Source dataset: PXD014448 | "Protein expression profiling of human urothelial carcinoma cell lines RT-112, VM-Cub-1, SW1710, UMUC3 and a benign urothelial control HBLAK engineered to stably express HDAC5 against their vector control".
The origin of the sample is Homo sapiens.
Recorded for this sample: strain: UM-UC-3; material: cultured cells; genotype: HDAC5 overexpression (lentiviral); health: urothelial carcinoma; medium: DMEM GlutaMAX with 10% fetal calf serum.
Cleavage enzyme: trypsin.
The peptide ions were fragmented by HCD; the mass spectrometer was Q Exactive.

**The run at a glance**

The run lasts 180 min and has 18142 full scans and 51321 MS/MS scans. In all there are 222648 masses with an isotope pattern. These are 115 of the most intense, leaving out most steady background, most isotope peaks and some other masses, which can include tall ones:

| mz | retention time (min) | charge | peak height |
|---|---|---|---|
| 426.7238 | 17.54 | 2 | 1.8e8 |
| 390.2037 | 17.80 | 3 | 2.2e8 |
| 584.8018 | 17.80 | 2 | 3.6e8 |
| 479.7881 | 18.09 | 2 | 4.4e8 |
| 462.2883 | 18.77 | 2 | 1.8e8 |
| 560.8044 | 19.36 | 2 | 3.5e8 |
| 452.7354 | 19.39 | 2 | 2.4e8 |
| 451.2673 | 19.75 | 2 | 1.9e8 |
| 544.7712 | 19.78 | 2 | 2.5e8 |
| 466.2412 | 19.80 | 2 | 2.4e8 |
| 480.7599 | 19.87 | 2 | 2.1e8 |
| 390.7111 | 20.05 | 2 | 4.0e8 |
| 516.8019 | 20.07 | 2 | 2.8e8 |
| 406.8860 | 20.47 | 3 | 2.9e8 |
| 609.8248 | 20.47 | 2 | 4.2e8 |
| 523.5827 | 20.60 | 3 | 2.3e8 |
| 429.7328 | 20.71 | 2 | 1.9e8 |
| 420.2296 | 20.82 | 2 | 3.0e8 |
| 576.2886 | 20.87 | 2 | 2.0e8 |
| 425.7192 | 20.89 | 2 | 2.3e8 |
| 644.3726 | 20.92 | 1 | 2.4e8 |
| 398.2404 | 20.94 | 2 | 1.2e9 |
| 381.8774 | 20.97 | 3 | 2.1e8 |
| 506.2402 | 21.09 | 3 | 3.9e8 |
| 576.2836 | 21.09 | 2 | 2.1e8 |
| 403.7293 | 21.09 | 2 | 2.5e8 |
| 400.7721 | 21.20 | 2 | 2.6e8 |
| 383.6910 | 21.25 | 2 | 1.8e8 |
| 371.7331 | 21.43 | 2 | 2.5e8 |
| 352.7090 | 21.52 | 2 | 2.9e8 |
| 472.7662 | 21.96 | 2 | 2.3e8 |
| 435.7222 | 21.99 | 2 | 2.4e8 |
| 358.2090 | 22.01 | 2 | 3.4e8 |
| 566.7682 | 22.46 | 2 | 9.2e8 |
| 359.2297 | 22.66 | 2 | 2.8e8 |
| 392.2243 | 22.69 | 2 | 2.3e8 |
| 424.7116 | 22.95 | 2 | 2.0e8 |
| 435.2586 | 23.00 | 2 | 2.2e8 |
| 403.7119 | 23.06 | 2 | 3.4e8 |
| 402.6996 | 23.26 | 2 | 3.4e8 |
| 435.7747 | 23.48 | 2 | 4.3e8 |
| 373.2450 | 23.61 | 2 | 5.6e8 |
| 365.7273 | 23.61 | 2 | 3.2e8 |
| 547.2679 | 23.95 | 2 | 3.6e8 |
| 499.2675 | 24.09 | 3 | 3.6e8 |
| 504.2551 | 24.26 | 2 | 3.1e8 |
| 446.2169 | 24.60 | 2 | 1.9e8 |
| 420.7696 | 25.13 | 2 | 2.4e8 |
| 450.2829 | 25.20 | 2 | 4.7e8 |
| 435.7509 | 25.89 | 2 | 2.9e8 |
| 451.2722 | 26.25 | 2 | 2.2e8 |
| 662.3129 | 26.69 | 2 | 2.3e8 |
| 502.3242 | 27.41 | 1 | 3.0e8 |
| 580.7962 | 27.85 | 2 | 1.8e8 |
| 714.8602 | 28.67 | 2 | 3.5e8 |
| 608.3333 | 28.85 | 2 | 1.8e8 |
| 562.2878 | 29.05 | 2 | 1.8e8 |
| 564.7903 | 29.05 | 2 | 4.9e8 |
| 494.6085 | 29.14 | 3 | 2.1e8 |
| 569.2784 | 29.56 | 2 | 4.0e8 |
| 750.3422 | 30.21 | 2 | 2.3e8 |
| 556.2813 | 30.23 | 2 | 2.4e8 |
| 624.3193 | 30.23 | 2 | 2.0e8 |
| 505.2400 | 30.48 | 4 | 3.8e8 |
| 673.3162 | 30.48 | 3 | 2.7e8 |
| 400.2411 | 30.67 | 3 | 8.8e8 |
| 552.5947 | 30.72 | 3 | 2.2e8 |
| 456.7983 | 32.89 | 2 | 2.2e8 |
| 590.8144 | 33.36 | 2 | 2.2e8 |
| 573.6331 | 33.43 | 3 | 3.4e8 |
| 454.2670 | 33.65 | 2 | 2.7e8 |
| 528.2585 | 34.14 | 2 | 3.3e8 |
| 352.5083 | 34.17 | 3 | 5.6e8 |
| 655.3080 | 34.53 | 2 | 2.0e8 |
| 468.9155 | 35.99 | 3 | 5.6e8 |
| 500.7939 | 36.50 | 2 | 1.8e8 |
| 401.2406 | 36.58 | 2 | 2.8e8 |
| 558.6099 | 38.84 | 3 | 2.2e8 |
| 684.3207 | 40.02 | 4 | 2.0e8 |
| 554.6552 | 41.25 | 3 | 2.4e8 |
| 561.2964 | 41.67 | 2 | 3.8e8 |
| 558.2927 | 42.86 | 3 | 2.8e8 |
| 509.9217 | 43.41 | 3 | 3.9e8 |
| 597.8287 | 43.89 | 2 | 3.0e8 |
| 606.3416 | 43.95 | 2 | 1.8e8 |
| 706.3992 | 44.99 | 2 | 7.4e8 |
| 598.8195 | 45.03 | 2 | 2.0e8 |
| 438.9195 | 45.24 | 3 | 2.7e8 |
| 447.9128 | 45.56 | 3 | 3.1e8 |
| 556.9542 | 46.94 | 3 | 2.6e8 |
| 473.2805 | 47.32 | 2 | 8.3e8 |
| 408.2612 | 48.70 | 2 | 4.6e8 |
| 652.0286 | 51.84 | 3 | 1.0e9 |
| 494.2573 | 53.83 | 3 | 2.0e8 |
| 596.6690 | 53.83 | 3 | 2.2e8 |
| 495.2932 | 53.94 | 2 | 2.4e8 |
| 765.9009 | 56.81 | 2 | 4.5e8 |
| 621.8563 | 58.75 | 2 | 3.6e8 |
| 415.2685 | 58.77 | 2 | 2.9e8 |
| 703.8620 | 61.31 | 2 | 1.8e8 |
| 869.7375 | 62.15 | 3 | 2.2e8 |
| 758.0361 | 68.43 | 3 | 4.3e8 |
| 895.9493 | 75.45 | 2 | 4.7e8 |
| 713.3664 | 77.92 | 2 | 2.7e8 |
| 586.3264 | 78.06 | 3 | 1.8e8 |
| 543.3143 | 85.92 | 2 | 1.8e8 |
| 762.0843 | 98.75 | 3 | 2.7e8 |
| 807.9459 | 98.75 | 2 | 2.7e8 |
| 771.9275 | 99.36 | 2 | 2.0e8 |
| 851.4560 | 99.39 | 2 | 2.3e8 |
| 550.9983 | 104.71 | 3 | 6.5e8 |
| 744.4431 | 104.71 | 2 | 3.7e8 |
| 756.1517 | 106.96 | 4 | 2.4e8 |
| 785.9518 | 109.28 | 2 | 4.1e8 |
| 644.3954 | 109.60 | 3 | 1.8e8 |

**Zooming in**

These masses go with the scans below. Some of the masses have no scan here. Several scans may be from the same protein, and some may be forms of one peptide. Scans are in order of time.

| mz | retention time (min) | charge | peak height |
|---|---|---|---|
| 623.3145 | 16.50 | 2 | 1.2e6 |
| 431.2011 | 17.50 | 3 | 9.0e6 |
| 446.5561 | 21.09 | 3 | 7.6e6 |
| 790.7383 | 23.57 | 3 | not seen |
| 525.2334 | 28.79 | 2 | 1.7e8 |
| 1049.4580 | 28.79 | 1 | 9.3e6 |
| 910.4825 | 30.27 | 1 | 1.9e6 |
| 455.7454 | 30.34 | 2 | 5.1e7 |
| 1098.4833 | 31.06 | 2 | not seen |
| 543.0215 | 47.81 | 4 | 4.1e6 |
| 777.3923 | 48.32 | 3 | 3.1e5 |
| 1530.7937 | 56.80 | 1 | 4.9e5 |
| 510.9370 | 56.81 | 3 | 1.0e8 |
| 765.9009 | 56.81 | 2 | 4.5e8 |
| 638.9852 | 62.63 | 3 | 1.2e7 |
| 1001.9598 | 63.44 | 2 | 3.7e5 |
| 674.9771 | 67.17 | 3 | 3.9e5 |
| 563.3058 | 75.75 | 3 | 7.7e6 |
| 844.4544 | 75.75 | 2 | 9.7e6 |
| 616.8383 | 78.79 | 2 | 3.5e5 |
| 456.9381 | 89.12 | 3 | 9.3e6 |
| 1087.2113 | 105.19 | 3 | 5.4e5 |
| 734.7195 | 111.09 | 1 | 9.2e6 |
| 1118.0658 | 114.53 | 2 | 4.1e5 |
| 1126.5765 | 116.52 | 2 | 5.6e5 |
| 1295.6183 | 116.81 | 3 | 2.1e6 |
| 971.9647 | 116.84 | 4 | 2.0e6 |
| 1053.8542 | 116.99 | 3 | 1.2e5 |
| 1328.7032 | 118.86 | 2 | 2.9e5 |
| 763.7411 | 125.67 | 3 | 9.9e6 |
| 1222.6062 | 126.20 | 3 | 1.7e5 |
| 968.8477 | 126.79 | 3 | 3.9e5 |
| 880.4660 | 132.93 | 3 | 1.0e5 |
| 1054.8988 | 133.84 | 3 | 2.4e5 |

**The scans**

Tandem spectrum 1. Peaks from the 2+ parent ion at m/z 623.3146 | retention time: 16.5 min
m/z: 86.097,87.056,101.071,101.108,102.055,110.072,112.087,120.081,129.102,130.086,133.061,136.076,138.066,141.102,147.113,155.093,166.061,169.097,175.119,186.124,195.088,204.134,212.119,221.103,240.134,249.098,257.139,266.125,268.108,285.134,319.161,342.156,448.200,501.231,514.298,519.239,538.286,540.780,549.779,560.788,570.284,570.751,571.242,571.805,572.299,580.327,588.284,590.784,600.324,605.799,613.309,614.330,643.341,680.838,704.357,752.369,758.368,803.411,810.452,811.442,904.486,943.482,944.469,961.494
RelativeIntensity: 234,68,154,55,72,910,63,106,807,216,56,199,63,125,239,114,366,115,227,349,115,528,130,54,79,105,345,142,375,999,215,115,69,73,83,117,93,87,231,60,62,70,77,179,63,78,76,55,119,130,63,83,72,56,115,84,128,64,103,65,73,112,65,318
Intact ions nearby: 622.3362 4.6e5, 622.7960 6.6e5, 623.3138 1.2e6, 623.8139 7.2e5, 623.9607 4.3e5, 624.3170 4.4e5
Explained peaks: 87.056 immonium N, 101.108 immonium K, 102.055 immonium E, 110.072 immonium H, 120.081 immonium F, 129.102 y1-18, 130.086 y1-17, 147.113 y1, 186.124 y2-18, 195.088 int. HG, 204.134 y2, 257.139 a2, 285.134 b2, 342.156 b3, 501.231 y5-17, 540.780 y10-18^2, 549.779 y10^2, 704.357 y6, 943.482 y9-18, 944.469 y9-17, 961.494 y9
Hits: {"FHGTVK(cm)AENGK": "70%"}

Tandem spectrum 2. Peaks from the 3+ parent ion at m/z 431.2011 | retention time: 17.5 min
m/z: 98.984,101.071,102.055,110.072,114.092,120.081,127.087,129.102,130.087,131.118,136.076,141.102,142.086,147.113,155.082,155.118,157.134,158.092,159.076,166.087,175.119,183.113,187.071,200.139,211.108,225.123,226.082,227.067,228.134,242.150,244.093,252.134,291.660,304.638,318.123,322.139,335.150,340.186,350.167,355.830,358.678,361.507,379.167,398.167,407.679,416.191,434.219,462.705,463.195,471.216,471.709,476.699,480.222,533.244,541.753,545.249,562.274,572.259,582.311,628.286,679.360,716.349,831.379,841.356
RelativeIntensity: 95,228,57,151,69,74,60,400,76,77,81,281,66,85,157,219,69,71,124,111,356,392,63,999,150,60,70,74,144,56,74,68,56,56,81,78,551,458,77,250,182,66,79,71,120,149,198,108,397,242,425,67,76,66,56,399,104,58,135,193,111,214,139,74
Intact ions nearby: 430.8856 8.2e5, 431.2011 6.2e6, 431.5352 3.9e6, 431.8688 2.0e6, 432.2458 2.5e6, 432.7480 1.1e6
Explained peaks: 101.071 immonium Q, 130.087 y1-17, 136.076 immonium Y, 147.113 y1, 158.092 a2, 350.167 b6-17^2, 358.678 b6^2, 407.679 b7-17^2, 416.191 b7^2, 434.219 y7^2, 471.216 b8-18^2, 471.709 b8-17^2, 480.222 b8^2, 545.249 y9-17^2, 716.349 b6, 831.379 b7
Hits: {"NAE(-h2o)QYKDQADK": "55%", "NAEQYKD(-h2o)QADK": "10%"}
The site of the modification is ambiguous.

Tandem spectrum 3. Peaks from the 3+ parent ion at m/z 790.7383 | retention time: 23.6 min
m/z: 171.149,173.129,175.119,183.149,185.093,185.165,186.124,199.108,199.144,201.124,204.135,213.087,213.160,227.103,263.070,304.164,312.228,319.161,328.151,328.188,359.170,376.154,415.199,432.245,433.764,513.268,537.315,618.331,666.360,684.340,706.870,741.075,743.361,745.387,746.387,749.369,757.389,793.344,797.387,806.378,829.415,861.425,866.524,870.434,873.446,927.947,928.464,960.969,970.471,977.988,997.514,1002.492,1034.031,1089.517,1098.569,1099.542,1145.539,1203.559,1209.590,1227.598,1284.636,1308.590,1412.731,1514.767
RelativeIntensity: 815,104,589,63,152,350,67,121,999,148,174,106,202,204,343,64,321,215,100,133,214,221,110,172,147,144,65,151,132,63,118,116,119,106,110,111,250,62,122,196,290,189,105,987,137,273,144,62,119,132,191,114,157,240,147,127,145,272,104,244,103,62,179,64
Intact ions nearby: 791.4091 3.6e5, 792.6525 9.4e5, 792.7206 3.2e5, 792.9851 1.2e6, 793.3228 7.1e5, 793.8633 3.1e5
Explained peaks: nothing assigned
Hits: unidentified

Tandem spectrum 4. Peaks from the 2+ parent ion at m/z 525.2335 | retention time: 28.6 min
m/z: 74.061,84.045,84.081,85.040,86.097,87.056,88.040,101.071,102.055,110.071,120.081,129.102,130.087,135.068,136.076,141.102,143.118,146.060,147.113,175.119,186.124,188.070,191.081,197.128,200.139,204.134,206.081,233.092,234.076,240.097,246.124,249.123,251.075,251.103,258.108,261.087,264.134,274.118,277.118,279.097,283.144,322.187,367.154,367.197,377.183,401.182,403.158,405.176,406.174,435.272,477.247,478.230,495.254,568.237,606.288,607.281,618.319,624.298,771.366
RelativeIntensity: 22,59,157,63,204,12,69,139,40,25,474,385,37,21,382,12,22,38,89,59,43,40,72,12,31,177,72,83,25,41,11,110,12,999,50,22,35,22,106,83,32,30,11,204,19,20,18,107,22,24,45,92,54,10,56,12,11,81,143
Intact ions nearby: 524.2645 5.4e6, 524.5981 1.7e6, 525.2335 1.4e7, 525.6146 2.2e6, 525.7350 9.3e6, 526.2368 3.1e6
Explained peaks: 84.045 immonium E-18, 84.081 immonium K-17, 88.040 a1, 101.071 immonium Q, 102.055 immonium E, 120.081 immonium F, 129.102 y1-18, 130.087 y1-17, 136.076 immonium Y, 147.113 y1, 186.124 y2-18, 204.134 y2, 240.097 int. EQ-18, 249.123 int. FE-28, 251.103 a2, 258.108 int. EQ, 261.087 b2-18, 277.118 int. FE, 279.097 b2, 367.197 y3, 377.183 y6-18^2, 405.176 int. FEQ, 477.247 y4-18, 478.230 y4-17, 495.254 y4, 568.237 int. YFEQ, 606.288 y5-18, 624.298 y5, 771.366 y6
Hits: {"DYFEQYGK": "99%"}

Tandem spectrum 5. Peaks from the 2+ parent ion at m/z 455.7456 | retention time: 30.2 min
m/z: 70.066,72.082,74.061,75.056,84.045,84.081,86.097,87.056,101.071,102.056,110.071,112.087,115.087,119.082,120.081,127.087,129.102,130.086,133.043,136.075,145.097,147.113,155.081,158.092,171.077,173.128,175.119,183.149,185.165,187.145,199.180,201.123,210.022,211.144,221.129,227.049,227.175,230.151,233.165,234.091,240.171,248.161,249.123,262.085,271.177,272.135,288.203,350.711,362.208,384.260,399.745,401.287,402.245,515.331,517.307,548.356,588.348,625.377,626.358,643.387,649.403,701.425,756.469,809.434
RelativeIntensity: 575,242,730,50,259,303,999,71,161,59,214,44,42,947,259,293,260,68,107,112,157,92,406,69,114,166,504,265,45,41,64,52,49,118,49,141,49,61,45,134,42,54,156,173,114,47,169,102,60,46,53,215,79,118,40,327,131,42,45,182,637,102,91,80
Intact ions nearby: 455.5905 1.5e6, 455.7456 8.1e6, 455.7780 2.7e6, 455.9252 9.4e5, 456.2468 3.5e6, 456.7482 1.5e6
Explained peaks: 74.061 a1, 86.097 immonium L/I, 112.087 immonium R-17, 120.081 immonium F, 133.043 immonium C(cam), 158.092 y1-17, 175.119 y1, 234.091 a2, 262.085 b2, 271.177 y2-17, 288.203 y2, 362.208 int. TFI, 384.260 y3-17, 401.287 y3, 548.356 y4, 649.403 y5, 809.434 y6
Hits: {"TC(cam)TFILR": "99%"}

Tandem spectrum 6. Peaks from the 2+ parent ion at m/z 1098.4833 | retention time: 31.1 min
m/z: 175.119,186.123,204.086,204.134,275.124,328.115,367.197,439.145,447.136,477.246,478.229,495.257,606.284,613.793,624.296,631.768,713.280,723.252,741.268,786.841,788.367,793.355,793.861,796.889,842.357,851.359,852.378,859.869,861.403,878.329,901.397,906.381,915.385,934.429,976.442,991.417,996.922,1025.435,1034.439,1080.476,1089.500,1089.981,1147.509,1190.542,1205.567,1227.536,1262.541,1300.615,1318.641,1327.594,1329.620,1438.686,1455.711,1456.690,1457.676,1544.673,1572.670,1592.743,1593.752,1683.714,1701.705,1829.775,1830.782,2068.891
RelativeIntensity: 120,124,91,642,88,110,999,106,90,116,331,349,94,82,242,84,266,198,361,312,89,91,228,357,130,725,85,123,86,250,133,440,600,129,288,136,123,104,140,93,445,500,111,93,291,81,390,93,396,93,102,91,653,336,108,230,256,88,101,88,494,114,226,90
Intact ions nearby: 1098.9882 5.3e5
Relative to scan 4, this peptide measures about 1146.50 Da heavier. The peaks in common include scan 4's y2, y3, y4 and y5.
Explained peaks: 186.123 y2-18, 204.134 y2, 275.124 int. HH, 328.115 b3-18, 367.197 y3, 477.246 y4-18, 478.229 y4-17, 495.257 y4, 606.284 y5-18, 624.296 y5, 631.768 b10^2, 723.252 b6-18, 741.268 b6, 786.841 b12^2, 788.367 y12-17^2, 796.889 y12^2, 842.357 b13-18^2, 851.359 b13^2, 861.403 y13^2, 878.329 b7, 906.381 b14-18^2, 915.385 b14^2, 934.429 y7, 976.442 y15^2, 991.417 b8, 996.922 b15^2, 1025.435 b16^2, 1089.981 prec-17^2, 1147.509 b9, 1205.567 y9, 1262.541 b10, 1300.615 y10-18, 1318.641 y10, 1438.686 y11-17, 1455.711 y11, 1544.673 a12, 1572.670 b12, 1592.743 y12, 1593.752 y12 13C, 1683.714 b13-18, 1701.705 b13, 1829.775 b14, 1830.782 b14 13C
Hits: {"EDTEEHHLRDYFEQYGK": "99%"}

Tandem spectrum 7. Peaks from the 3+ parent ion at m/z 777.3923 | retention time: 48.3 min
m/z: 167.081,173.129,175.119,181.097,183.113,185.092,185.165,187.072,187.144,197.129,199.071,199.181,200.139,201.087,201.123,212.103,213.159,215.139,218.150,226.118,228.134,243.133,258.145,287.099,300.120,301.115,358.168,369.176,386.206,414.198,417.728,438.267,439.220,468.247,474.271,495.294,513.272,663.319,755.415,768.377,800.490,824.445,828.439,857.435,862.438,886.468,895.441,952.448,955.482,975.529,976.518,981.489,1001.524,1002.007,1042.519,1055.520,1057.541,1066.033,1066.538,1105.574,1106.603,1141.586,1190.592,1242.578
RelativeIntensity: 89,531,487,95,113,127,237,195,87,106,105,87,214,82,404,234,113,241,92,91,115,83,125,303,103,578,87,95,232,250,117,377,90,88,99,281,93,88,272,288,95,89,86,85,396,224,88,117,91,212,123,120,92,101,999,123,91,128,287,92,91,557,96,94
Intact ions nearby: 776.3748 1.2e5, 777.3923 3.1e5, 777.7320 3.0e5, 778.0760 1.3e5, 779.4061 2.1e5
Explained peaks: 258.145 y2-18, 439.220 y3, 768.377 y6, 862.438 b7, 975.529 b8, 981.489 y8, 1242.578 y10
Hits: {"KRVEDAYILTC(cam)NVSLEYEK": "90%"}

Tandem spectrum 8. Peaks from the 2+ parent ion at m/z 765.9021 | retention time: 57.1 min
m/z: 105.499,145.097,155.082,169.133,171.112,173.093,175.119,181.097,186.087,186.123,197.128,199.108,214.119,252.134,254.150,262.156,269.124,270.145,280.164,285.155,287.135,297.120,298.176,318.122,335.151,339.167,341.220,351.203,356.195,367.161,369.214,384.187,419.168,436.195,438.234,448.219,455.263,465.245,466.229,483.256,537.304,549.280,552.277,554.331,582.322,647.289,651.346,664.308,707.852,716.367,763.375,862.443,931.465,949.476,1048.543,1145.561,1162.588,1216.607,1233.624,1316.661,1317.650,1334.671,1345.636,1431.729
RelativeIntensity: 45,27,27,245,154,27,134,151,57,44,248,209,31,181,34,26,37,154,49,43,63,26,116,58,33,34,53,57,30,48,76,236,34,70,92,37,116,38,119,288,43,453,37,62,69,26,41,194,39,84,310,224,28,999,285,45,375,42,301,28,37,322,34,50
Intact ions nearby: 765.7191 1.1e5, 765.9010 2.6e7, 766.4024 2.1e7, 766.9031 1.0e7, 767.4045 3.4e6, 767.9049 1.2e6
Explained peaks: 145.097 int. TA-28, 155.082 int. TA-18, 169.133 a2, 171.112 int. PT-28, 173.093 int. TA, 175.119 y1, 181.097 int. PT-18, 186.087 int. AN, 186.123 int. NV-28, 197.128 b2, 199.108 int. PT, 214.119 int. NV, 252.134 int. PTA-18, 269.124 int. TAN-18, 270.145 int. PTA, 280.164 b3-18, 285.155 int. ANV, 287.135 int. TAN, 298.176 b3, 318.122 y2-17, 335.151 y2, 341.220 a4, 351.203 b4-18, 369.214 b4, 384.187 int. PTAN, 419.168 y3-17, 436.195 y3, 455.263 a5, 465.245 b5-18, 466.229 b5-17, 483.256 b5, 549.280 y4, 554.331 a6, 582.322 b6, 651.346 b7-18, 664.308 y5, 707.852 y13-17^2, 716.367 y13^2, 763.375 y6, 862.443 y7, 931.465 y8-18, 949.476 y8, 1048.543 y9, 1145.561 y10-17, 1162.588 y10, 1216.607 y11-17, 1233.624 y11, 1316.661 y12-18, 1317.650 y12-17, 1334.671 y12, 1431.729 y13
Hits: {"VPTANVSVVDLTC(cam)R": "99%"}

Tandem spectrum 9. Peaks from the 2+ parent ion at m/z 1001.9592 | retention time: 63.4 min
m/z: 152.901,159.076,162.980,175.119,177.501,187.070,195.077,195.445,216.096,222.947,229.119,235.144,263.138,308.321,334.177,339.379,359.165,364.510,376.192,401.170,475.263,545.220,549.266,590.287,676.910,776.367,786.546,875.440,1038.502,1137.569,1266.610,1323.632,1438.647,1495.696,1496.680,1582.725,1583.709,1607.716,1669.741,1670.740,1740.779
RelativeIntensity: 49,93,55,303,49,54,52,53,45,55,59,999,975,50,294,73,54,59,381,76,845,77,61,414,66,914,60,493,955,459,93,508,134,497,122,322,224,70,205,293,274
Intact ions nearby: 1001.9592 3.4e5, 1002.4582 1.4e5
Explained peaks: 159.076 int. AS, 175.119 y1, 187.070 int. GE, 229.119 int. EV, 235.144 a2, 263.138 b2, 334.177 b3, 359.165 y3-17, 376.192 y3, 475.263 y4, 590.287 y5, 776.367 y6, 875.440 y7, 1038.502 y8, 1137.569 y9, 1266.610 y10, 1323.632 y11, 1438.647 y12, 1495.696 y13, 1582.725 y14, 1669.741 y15, 1670.740 y15 13C, 1740.779 y16
Hits: {"VYASSGDGEVYVWDVNSR": "99%"}

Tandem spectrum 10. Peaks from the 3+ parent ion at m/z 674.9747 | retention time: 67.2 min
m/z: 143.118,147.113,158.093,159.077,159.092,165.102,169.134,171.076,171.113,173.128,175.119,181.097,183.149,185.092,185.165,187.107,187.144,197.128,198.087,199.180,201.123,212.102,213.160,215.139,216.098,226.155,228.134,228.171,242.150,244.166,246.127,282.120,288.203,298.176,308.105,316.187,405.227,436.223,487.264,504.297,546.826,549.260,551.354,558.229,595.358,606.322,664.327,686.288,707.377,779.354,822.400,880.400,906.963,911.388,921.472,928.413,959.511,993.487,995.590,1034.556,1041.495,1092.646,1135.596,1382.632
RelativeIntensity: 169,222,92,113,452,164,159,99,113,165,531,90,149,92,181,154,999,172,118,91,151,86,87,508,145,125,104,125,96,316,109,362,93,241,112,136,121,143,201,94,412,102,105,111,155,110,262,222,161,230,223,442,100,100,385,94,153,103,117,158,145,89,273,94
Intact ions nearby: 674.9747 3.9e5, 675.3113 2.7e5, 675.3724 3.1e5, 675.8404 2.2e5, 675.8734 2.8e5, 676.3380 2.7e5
Explained peaks: 158.093 y1-17, 159.092 immonium W, 175.119 y1, 282.120 b2, 298.176 int. TLT-18, 316.187 int. TLT, 405.227 y3, 487.264 y4-17, 504.297 y4, 558.229 b4, 664.327 y5, 686.288 b5, 779.354 y6, 880.400 y7, 911.388 b7-18, 993.487 y8
Hits: {"(cam)-SHFEQWGTLTDC(cam)VVMR": "50%", "SH(cam)FEQWGTLTDC(cam)VVMR": "20%"}
The site of the modification is ambiguous.

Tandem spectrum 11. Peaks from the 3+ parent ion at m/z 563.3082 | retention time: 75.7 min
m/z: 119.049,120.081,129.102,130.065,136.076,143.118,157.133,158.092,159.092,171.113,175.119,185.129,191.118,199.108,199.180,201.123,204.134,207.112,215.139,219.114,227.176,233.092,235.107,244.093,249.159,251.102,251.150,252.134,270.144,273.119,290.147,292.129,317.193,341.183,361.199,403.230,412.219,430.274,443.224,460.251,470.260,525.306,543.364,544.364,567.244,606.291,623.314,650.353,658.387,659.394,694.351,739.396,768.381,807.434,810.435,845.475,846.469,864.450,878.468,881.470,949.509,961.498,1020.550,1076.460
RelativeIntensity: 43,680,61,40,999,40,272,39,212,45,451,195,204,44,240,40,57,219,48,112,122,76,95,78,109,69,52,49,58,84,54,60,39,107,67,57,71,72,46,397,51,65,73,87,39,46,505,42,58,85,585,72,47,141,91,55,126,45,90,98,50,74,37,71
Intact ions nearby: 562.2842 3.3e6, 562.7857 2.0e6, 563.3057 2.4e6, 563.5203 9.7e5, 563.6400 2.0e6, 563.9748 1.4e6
Explained peaks: 136.076 immonium Y, 143.118 int. GL-28, 157.133 int. AI-28, 158.092 y1-17, 171.113 int. GL, 175.119 y1, 185.129 int. AI, 199.108 int. PT, 199.180 a2, 207.112 int. AY-28, 227.176 b2, 235.107 int. AY, 244.093 int. NE, 252.134 int. PTA-18, 270.144 int. PTA, 273.119 y2-17, 290.147 y2, 292.129 int. AYG, 341.183 int. PTAA, 403.230 y3, 412.219 int. PTAAA, 443.224 y4-17, 460.251 y4, 470.260 b4, 525.306 int. PTAAAI, 606.291 y5-17, 623.314 y5, 650.353 b6-18, 694.351 y6, 739.396 b7, 807.434 y7, 810.435 b8, 864.450 b9-17, 878.468 y8, 881.470 b9, 949.509 y9, 1020.550 y10
Hits: {"IINEPTAAAIAYGLDR": "99%"}
Further peaks fit a co-eluting peptide: YDWDLLAAR, 2+, precursor 561.78. Ions: 317.193 y3, 430.274 y4, 543.364 y5, 658.387 y6

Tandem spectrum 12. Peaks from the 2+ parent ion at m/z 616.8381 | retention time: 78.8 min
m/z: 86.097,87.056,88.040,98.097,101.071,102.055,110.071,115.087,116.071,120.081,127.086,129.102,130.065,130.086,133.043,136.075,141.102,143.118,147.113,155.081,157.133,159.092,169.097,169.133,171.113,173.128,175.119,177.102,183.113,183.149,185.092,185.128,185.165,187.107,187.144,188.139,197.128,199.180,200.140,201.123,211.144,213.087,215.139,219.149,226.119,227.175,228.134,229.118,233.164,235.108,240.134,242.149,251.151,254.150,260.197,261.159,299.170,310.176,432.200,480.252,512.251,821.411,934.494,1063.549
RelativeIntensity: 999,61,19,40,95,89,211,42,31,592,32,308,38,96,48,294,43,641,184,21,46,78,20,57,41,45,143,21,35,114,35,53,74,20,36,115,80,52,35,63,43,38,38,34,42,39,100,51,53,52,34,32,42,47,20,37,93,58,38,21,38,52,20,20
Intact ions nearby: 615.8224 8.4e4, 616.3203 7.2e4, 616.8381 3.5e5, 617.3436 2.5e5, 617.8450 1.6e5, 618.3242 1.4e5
Explained peaks: nothing assigned
Hits: unassigned

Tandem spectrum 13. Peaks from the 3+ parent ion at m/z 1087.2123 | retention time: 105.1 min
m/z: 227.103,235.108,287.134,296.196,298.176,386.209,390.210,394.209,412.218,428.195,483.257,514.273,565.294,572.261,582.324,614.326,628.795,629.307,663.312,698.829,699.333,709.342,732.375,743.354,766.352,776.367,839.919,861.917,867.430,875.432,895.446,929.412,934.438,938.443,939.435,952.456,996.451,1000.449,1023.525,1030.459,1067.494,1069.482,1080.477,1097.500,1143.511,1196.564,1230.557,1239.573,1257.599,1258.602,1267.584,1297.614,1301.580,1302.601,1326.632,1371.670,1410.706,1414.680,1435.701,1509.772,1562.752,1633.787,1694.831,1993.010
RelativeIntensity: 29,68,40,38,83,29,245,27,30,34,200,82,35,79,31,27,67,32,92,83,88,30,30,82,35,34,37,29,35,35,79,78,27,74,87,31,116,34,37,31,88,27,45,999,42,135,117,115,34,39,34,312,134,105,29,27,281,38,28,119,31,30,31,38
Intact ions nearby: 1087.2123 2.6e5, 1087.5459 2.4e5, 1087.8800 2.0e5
Explained peaks: 235.108 int. AY, 298.176 int. PVT, 390.210 y3, 732.375 b13-18^2, 766.352 y6, 929.412 y7, 934.438 b8-18, 952.456 b8, 1000.449 y8, 1023.525 b19-18^2, 1080.477 y9-17, 1097.500 y9, 1196.564 y10, 1297.614 y11, 1371.670 y25^2, 1410.706 y12, 1435.701 b26^2, 1509.772 y13
Hits: {"M(ox)KEIAEAYLGYPVTN(-nh3)AVITVPAYFNDSQR": "30%"}

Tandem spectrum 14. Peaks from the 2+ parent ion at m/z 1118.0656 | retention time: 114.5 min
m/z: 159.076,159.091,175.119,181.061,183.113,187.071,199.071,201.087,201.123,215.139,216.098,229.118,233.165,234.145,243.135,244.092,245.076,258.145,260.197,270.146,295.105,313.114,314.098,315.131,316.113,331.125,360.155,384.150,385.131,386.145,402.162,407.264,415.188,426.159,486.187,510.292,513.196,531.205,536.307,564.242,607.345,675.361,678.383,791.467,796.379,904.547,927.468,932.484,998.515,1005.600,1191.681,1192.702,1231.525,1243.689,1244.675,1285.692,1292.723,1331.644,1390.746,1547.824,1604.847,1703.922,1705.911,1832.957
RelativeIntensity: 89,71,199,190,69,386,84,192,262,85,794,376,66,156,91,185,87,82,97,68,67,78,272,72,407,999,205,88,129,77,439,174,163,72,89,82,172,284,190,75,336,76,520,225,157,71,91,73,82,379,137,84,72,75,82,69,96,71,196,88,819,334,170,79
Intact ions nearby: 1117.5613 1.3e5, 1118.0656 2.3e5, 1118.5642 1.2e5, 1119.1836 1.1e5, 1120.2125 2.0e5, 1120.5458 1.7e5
Explained peaks: nothing assigned
Hits: no confident match

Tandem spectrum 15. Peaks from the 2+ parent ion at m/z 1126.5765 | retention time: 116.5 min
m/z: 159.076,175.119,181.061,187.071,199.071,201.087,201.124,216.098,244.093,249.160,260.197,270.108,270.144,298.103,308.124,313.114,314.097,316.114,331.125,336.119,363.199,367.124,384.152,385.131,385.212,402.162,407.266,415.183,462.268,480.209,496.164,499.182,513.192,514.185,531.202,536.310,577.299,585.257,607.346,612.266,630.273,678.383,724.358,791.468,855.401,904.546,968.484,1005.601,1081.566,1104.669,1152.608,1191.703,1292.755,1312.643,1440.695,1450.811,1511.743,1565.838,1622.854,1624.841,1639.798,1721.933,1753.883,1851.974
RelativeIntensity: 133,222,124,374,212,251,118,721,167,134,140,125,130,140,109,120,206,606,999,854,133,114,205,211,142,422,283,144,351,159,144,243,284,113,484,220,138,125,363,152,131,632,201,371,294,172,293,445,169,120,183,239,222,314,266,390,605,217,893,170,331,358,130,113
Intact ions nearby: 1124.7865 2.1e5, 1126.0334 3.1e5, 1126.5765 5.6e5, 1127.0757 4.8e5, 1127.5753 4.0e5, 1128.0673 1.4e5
Explained peaks: 159.076 int. GT, 187.071 int. DA, 199.071 b2-17, 201.087 int. AE, 201.124 int. VT, 216.098 b2, 244.093 int. QD, 260.197 y2, 298.103 int. DAE-18, 313.114 b3-18, 314.097 b3-17, 316.114 int. DAE, 331.125 b3, 384.152 b4-18, 385.131 b4-17, 402.162 b4, 407.266 y3, 415.183 int. DAEV, 513.192 b5-18, 514.185 b5-17, 531.202 b5, 536.310 y4, 607.346 y5, 612.266 b6-18, 630.273 b6, 678.383 y6, 791.468 y7, 904.546 y8, 1005.601 y9, 1104.669 y10, 1191.703 y11, 1292.755 y12, 1450.811 y14, 1565.838 y15, 1622.854 y16, 1721.933 y17
Hits: {"SQDAEVGDGTTSVTLLAAEFLK": "90%"}

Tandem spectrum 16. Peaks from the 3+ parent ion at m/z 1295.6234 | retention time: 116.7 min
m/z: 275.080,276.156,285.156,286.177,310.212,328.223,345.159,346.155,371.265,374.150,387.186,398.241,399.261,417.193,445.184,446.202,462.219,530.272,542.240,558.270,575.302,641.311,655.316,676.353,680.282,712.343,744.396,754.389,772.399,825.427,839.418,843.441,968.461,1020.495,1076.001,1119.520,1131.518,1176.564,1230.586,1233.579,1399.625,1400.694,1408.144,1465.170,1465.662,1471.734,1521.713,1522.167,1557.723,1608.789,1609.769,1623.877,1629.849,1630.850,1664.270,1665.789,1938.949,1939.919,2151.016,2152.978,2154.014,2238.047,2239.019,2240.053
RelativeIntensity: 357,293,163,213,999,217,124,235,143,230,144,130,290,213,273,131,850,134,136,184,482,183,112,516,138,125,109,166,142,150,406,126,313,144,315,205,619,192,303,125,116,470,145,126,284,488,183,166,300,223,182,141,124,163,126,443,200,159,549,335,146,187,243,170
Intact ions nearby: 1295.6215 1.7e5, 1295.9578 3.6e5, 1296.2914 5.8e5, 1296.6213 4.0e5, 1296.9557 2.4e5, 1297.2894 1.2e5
Explained peaks: 275.080 int. C(cam)GG, 276.156 y2, 285.156 int. GGVA, 286.177 int. TLA, 310.212 b3-18, 328.223 b3, 345.159 int. LAC(cam), 371.265 a4, 374.150 int. C(cam)GGV, 387.186 y3-18, 398.241 int. VALN, 399.261 b4, 462.219 y4, 558.270 y5-17, 575.302 y5, 655.316 b7-18, 676.353 y6, 680.282 int. PDC(cam)LGH, 754.389 b8-18, 772.399 b8, 825.427 b9-18, 839.418 y7, 843.441 b9, 968.461 y8, 1076.001 y19^2, 1119.520 y20^2, 1131.518 y9, 1230.586 y10, 1233.579 y22^2, 1399.625 y25-17^2, 1400.694 y12, 1408.144 y25^2, 1465.170 y26^2, 1465.662 y26^2 13C, 1471.734 y13, 1521.713 y27^2, 1608.789 y14, 1665.789 y15, 1938.949 y17, 2151.016 y19, 2238.047 y20
Hits: {"LTLAC(cam)GGVALNSFDDLSPDC(cam)LGHAGLVYEYTLGEEK": "99%"}

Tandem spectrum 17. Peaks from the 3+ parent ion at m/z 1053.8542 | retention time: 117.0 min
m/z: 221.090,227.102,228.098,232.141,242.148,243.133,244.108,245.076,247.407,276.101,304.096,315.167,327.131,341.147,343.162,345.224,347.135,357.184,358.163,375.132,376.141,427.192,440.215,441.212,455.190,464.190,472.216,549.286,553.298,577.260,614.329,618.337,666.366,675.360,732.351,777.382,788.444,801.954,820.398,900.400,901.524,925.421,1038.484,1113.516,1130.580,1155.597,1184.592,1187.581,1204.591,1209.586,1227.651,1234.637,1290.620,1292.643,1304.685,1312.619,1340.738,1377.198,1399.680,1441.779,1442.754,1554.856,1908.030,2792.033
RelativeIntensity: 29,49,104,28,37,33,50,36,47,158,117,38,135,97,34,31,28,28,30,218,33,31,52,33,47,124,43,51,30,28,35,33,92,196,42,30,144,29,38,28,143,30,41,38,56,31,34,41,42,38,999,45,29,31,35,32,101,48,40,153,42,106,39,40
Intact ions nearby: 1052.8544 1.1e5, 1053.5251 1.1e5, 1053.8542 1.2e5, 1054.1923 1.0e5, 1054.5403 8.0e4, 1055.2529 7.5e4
Explained peaks: 221.090 b2, 232.141 y2, 243.133 int. EL, 244.108 int. WG, 327.131 int. PND, 343.162 int. NDL, 345.224 y3, 427.192 int. TTSH, 440.215 int. IPND, 455.190 int. TSHE, 464.190 b4, 472.216 int. WGLD, 553.298 int. PNDLI, 614.329 y11^2, 618.337 y5, 675.360 y6, 788.444 y7, 901.524 y8, 1130.580 y10, 1155.597 y21^2, 1227.651 y11, 1234.637 y23^2, 1340.738 y12, 1377.198 y26^2, 1399.680 b26-17^2, 1441.779 y13, 1554.856 y14, 1908.030 y17
Hits: {"GYWGLDASAQ(deam)TTSHELTIPNDLIGC(cam)IIGR": "85%"}

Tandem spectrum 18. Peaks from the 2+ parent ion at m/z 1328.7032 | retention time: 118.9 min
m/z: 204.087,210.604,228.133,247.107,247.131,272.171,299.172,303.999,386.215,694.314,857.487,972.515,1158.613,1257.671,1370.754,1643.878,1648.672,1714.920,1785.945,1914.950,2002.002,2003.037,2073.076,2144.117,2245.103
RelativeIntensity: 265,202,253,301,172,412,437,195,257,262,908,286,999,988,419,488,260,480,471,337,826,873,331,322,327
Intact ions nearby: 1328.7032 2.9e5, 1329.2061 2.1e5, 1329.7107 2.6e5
Explained peaks: 228.133 b2, 272.171 y2, 299.172 b3, 386.215 y3, 857.487 y7, 972.515 y8, 1158.613 y10, 1257.671 y11, 1370.754 y12, 1643.878 y14, 1714.920 y15, 1785.945 y16, 2002.002 y18, 2073.076 y19, 2144.117 y20
Hits: {"INALTAASEAAC(cam)LIVSVDETIKNPR": "99%"}

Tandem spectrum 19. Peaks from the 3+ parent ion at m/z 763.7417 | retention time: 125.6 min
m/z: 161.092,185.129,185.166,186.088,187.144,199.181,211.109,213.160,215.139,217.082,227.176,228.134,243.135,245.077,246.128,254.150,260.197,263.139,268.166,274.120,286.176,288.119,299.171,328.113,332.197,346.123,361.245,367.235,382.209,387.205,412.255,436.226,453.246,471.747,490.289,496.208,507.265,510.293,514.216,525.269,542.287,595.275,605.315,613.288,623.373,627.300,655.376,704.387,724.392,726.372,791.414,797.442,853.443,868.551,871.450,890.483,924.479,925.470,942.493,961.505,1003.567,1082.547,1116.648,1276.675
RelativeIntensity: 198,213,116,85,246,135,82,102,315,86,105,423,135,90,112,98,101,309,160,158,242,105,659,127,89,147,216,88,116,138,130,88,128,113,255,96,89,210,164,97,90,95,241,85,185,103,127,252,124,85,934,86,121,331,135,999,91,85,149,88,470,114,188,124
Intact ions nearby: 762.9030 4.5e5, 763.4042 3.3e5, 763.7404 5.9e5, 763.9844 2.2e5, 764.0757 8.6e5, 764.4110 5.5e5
Relative to scan 18, this peptide measures about 367.19 Da lighter. Recurring here: that scan's b2 and b3. Moved by the same mass: scan 18's y7 to 490.289 (y4 here), y8 to 605.315 (y5 here), y10 to 791.414 (y7 here), y11 to 890.483 (y8 here), y12 to 1003.567 (y9 here).
Explained peaks: 185.129 int. AL, 185.166 int. IV-28, 186.088 int. NA, 187.144 int. LT-28, 199.181 int. LI-28, 211.109 b2-17, 213.160 int. IV, 215.139 int. LT, 217.082 int. SE, 227.176 int. LI, 228.134 b2, 245.077 int. DE, 246.128 int. C(cam)L-28, 260.197 y2, 268.166 int. ALT-18, 274.120 int. C(cam)L, 286.176 int. ALT, 288.119 int. ASE, 299.171 b3, 328.113 int. DET-18, 346.123 int. DET, 361.245 y3, 387.205 y7-18^2, 412.255 b4, 490.289 y4, 605.315 y5, 655.376 b7, 704.387 y6, 724.392 b8-18, 791.414 y7, 853.443 y16^2, 871.450 b9, 890.483 y8, 924.479 b10-18, 925.470 b10-17, 942.493 b10, 1003.567 y9, 1116.648 y10, 1276.675 y11
Hits: {"INALTAASEAAC(cam)LIVSVDETIK": "99%"}

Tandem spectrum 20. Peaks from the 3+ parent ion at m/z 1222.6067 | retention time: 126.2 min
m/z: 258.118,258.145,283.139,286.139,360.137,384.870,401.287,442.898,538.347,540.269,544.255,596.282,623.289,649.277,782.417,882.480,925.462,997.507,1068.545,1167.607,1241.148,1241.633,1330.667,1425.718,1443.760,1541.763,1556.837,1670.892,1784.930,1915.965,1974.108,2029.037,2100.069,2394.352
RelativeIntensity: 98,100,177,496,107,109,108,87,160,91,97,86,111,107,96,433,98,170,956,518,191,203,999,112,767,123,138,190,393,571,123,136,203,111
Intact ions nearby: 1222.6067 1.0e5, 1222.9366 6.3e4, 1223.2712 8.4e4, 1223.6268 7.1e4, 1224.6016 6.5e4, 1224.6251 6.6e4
Explained peaks: 258.145 a3, 283.139 int. PQG, 286.139 b3, 401.287 y3, 538.347 y4, 649.277 b6, 882.480 y7, 997.507 y8, 1068.545 y9, 1167.607 y10, 1241.148 y22^2, 1330.667 y11, 1443.760 y12, 1556.837 y13, 1670.892 y14, 1784.930 y15, 1915.965 y16, 2029.037 y17, 2100.069 y18
Hits: {"DGIFSESTFNSPQGVAIMNNIIYVADTENHLIR": "99%"}

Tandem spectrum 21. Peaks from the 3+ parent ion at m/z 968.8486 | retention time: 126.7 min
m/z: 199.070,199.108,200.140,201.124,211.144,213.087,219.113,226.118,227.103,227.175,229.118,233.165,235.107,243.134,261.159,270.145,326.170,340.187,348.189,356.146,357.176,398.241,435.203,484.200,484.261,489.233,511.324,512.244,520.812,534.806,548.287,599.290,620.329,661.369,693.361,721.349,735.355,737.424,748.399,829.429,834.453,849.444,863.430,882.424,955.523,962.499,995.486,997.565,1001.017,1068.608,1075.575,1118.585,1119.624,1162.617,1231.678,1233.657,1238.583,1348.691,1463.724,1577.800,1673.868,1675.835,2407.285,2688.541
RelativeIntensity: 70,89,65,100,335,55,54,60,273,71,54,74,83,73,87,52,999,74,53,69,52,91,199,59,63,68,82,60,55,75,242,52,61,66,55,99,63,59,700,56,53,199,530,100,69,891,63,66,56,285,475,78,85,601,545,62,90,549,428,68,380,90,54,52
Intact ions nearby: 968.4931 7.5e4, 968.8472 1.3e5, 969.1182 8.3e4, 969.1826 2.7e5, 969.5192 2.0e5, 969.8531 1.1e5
Explained peaks: 199.108 int. PT, 200.140 int. AK, 201.124 int. SI, 211.144 b2, 219.113 int. FA, 227.103 int. PE, 227.175 int. IL, 229.118 int. LD, 233.165 int. LF-28, 235.107 int. AY, 243.134 int. EL, 261.159 int. LF, 270.145 int. PTA, 326.170 int. PLD, 340.187 int. PEL, 398.241 int. PTAK, 435.203 y3, 489.233 int. YPLD, 511.324 b5, 534.806 b10^2, 548.287 y4, 661.369 y5, 737.424 b7, 748.399 y6, 863.430 y7, 962.499 y8, 997.565 b9, 1068.608 b10, 1075.575 y9, 1162.617 y10, 1231.678 b11, 1348.691 y11, 1463.724 y12, 1673.868 y14
Hits: {"IPTAKPELFAYPLDWSIVDSILMER": "99%"}

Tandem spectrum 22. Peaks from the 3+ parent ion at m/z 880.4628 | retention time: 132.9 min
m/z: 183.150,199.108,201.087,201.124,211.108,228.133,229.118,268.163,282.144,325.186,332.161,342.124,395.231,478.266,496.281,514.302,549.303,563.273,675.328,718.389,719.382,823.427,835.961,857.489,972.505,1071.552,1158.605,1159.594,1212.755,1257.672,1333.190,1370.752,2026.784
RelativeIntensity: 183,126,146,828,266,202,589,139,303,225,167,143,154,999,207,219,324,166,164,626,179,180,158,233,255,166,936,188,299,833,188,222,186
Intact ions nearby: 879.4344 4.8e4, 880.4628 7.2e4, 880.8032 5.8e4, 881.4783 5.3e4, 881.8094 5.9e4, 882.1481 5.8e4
Explained peaks: 201.087 int. EA, 211.108 b2, 282.144 b3, 395.231 b4, 478.266 b5-18, 496.281 b5, 514.302 y4, 549.303 b6-18, 857.489 y7, 972.505 y8, 1158.605 y10, 1257.672 y11, 1370.752 y12
Hits: {"IN(-nh3)ALTAASEAAC(cam)LIVSVDETIKNPR": "30%"}

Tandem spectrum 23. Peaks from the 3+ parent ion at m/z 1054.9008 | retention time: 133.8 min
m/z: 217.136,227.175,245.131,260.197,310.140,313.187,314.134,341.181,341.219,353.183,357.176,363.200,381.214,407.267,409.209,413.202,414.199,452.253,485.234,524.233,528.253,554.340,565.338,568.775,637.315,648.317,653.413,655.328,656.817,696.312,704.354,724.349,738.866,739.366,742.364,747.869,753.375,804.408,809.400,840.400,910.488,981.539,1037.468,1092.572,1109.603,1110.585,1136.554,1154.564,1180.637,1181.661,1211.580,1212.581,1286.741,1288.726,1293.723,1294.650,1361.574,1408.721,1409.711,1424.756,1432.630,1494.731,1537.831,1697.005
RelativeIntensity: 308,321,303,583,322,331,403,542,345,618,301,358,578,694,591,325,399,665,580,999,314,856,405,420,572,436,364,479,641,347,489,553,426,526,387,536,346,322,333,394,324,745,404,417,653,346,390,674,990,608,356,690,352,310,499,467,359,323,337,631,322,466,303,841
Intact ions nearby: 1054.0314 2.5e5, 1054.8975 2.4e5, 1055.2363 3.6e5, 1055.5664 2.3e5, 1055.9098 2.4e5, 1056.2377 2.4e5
Explained peaks: 217.136 int. IM-28, 227.175 int. LI, 245.131 int. IM, 260.197 y2, 310.140 b3-18, 313.187 int. LAQ, 314.134 int. PDT, 357.176 int. QEV, 407.267 y3, 409.209 b4-18, 413.202 int. PTVD, 524.233 b5-18, 554.340 y4, 637.315 b6-18, 653.413 y5, 655.328 b6, 724.349 b7-18, 742.364 b7, 910.488 y7, 981.539 y8, 1037.468 b10-18, 1092.572 y9-17, 1109.603 y9, 1136.554 b11-18, 1154.564 b11, 1180.637 y10, 1211.580 b12, 1293.723 y11, 1424.756 y12, 1494.731 b15-18, 1537.831 y13
Hits: {"EPTVDISPDTVGTLSLIMLAQAQEVFFLK": "90%"}

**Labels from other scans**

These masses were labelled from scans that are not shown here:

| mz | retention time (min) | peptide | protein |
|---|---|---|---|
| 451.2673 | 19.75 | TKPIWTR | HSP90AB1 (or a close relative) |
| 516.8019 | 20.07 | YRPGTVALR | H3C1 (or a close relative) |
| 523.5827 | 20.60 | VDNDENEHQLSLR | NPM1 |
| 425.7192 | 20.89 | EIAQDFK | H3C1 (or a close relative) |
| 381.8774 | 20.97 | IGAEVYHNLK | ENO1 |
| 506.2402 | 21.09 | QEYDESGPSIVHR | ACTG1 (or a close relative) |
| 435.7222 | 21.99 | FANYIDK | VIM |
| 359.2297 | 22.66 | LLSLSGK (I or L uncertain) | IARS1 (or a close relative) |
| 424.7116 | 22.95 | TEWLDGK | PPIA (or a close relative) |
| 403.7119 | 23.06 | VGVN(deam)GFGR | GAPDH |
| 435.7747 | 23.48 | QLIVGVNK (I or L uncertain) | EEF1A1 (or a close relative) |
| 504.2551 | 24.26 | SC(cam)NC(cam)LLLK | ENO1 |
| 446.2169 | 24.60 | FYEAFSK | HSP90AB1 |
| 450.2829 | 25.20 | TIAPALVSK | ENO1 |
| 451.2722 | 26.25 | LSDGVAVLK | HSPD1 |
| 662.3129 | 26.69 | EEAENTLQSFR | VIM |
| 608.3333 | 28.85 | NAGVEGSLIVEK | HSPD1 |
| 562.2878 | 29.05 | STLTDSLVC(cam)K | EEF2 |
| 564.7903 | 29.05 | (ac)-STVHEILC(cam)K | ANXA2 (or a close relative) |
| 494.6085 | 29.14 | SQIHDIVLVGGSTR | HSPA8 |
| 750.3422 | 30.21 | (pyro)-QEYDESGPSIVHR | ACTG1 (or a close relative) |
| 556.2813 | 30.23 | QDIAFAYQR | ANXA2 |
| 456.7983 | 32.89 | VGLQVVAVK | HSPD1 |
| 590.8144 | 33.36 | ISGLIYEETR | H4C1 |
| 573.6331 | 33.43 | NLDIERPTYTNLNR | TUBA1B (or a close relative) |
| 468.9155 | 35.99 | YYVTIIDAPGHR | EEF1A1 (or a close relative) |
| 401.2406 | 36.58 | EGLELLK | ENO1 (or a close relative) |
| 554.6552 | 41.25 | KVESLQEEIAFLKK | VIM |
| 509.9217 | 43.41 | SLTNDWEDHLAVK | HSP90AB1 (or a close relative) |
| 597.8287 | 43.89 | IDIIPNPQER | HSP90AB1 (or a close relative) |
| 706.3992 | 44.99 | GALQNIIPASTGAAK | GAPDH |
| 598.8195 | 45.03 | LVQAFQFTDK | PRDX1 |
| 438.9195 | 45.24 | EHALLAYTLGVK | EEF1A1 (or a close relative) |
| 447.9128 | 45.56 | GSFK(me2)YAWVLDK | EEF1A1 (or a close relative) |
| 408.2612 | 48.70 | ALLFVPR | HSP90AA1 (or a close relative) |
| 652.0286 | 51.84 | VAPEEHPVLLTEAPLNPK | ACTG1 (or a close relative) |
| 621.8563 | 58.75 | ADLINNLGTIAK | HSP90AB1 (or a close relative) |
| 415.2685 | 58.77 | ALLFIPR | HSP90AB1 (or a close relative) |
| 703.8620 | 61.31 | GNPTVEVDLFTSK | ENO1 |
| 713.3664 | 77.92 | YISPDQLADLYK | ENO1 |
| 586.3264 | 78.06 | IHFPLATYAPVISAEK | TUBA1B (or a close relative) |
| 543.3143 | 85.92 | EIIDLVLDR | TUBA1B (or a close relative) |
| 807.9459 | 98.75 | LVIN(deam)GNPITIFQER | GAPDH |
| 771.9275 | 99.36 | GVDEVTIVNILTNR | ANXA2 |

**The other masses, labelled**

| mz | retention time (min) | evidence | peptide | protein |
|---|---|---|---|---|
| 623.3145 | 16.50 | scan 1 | FHGTVK(cm)AENGK (uncertain) | GAPDH, if the peptide is right |
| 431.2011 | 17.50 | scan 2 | NAE(-h2o)QYKDQADK (uncertain) | MYH9, if the peptide is right |
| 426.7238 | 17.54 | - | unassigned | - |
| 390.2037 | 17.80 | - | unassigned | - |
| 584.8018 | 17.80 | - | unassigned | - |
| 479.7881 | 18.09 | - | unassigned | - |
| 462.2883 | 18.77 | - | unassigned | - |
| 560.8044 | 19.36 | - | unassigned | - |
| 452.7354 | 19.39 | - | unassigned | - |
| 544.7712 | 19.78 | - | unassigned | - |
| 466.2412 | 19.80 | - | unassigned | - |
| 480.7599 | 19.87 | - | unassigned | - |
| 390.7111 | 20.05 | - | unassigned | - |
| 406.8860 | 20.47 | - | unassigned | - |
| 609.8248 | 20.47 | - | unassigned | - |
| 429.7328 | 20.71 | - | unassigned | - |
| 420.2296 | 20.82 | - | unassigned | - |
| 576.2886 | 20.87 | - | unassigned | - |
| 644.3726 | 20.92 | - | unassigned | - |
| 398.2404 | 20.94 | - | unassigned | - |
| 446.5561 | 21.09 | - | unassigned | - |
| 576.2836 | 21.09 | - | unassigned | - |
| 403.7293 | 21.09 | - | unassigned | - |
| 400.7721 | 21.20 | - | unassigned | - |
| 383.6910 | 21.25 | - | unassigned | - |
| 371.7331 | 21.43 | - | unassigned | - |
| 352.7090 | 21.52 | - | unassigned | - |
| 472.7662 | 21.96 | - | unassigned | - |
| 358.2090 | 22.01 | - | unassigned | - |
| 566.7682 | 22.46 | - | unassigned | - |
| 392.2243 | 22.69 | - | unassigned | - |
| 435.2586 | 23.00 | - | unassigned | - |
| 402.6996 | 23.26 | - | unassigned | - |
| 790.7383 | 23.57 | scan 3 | unassigned | - |
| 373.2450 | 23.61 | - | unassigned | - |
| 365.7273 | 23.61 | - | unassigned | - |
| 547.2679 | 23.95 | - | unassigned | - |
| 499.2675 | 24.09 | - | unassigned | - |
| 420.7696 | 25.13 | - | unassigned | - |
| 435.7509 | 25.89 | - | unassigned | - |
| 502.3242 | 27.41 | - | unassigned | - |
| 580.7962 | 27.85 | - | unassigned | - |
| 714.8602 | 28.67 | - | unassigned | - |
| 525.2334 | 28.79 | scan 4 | DYFEQYGK | HNRNPA1 (or a close relative) |
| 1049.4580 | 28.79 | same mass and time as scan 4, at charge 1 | DYFEQYGK | HNRNPA1 (or a close relative) |
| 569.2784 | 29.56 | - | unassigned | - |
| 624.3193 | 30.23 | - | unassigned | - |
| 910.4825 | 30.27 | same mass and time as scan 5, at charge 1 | TC(cam)TFILR | CCT7 |
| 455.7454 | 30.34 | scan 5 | TC(cam)TFILR | CCT7 |
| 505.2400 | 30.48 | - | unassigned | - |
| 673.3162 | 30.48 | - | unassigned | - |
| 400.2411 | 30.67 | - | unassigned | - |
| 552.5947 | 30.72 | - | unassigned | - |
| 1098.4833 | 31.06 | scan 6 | EDTEEHHLRDYFEQYGK | HNRNPA1 (or a close relative) |
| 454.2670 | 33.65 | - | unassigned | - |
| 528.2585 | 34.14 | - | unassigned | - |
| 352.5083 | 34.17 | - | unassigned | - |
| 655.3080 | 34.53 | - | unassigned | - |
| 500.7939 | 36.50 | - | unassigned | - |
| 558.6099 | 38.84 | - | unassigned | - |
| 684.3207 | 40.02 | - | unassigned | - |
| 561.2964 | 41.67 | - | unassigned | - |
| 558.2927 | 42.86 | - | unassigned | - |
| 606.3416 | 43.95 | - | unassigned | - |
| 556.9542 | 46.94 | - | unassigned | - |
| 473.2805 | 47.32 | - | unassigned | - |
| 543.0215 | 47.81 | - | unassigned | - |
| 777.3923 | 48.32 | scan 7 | KRVEDAYILTC(cam)NVSLEYEK | CCT6A |
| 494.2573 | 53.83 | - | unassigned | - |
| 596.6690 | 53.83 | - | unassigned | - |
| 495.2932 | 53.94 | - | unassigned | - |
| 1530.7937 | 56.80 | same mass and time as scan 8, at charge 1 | VPTANVSVVDLTC(cam)R | GAPDH |
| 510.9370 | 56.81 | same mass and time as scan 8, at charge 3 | VPTANVSVVDLTC(cam)R | GAPDH |
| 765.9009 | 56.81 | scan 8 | VPTANVSVVDLTC(cam)R | GAPDH |
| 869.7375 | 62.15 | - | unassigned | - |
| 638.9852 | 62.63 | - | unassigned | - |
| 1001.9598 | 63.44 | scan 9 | VYASSGDGEVYVWDVNSR | UTP18 |
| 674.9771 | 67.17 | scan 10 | (cam)-SHFEQWGTLTDC(cam)VVMR (uncertain) | HNRNPA1 (or a close relative), if the peptide is right |
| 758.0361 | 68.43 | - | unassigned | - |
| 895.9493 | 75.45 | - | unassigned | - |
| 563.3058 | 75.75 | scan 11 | IINEPTAAAIAYGLDR | HSPA1A (or a close relative) |
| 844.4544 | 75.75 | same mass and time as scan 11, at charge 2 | IINEPTAAAIAYGLDR | HSPA1A (or a close relative) |
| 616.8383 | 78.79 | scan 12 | unassigned | - |
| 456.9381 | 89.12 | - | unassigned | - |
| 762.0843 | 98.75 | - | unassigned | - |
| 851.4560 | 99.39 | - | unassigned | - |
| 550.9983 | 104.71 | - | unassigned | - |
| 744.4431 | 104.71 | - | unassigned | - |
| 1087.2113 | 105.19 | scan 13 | M(ox)KEIAEAYLGYPVTN(-nh3)AVITVPAYFNDSQR (only a guess) | HSPA1A, if the peptide is right |
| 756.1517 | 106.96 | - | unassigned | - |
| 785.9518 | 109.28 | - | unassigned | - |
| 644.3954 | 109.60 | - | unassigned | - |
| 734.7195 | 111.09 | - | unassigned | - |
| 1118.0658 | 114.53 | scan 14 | unassigned | - |
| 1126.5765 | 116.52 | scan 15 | SQDAEVGDGTTSVTLLAAEFLK | CCT7 |
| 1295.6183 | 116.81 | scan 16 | LTLAC(cam)GGVALNSFDDLSPDC(cam)LGHAGLVYEYTLGEEK | CCT6A |
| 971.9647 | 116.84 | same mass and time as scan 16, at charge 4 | LTLAC(cam)GGVALNSFDDLSPDC(cam)LGHAGLVYEYTLGEEK | CCT6A |
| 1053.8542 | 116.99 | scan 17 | GYWGLDASAQ(deam)TTSHELTIPNDLIGC(cam)IIGR | PCBP2 |
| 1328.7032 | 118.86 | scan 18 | INALTAASEAAC(cam)LIVSVDETIKNPR | CCT7 |
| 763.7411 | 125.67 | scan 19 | INALTAASEAAC(cam)LIVSVDETIK | CCT7 |
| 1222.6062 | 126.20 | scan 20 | DGIFSESTFNSPQGVAIMNNIIYVADTENHLIR | NHLRC2 |
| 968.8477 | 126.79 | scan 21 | IPTAKPELFAYPLDWSIVDSILMER | RBM25 |
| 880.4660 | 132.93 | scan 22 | IN(-nh3)ALTAASEAAC(cam)LIVSVDETIKNPR (only a guess) | CCT7, if the peptide is right |
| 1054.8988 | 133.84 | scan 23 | EPTVDISPDTVGTLSLIMLAQAQEVFFLK | PDCD6IP |

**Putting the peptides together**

- Scans 4 and 6: 2 peptides of Heterogeneous nuclear ribonucleoprotein A1 (HNRNPA1, P09651). These scans cover residues 114-130 of its 372 residues. Each could also come from a close relative. Scan 10 may belong here too.
- Scans 5, 15, 18 and 19: 4 peptides of T-complex protein 1 subunit eta (CCT7, Q99832). These scans cover residues 85-106, 369-375 and 500-524 of its 543 residues. Scan 22 may belong here too.
- Scans 7 and 16: 2 peptides of T-complex protein 1 subunit zeta (CCT6A, P40227). These scans cover residues 223-241 and 324-359 of its 531 residues.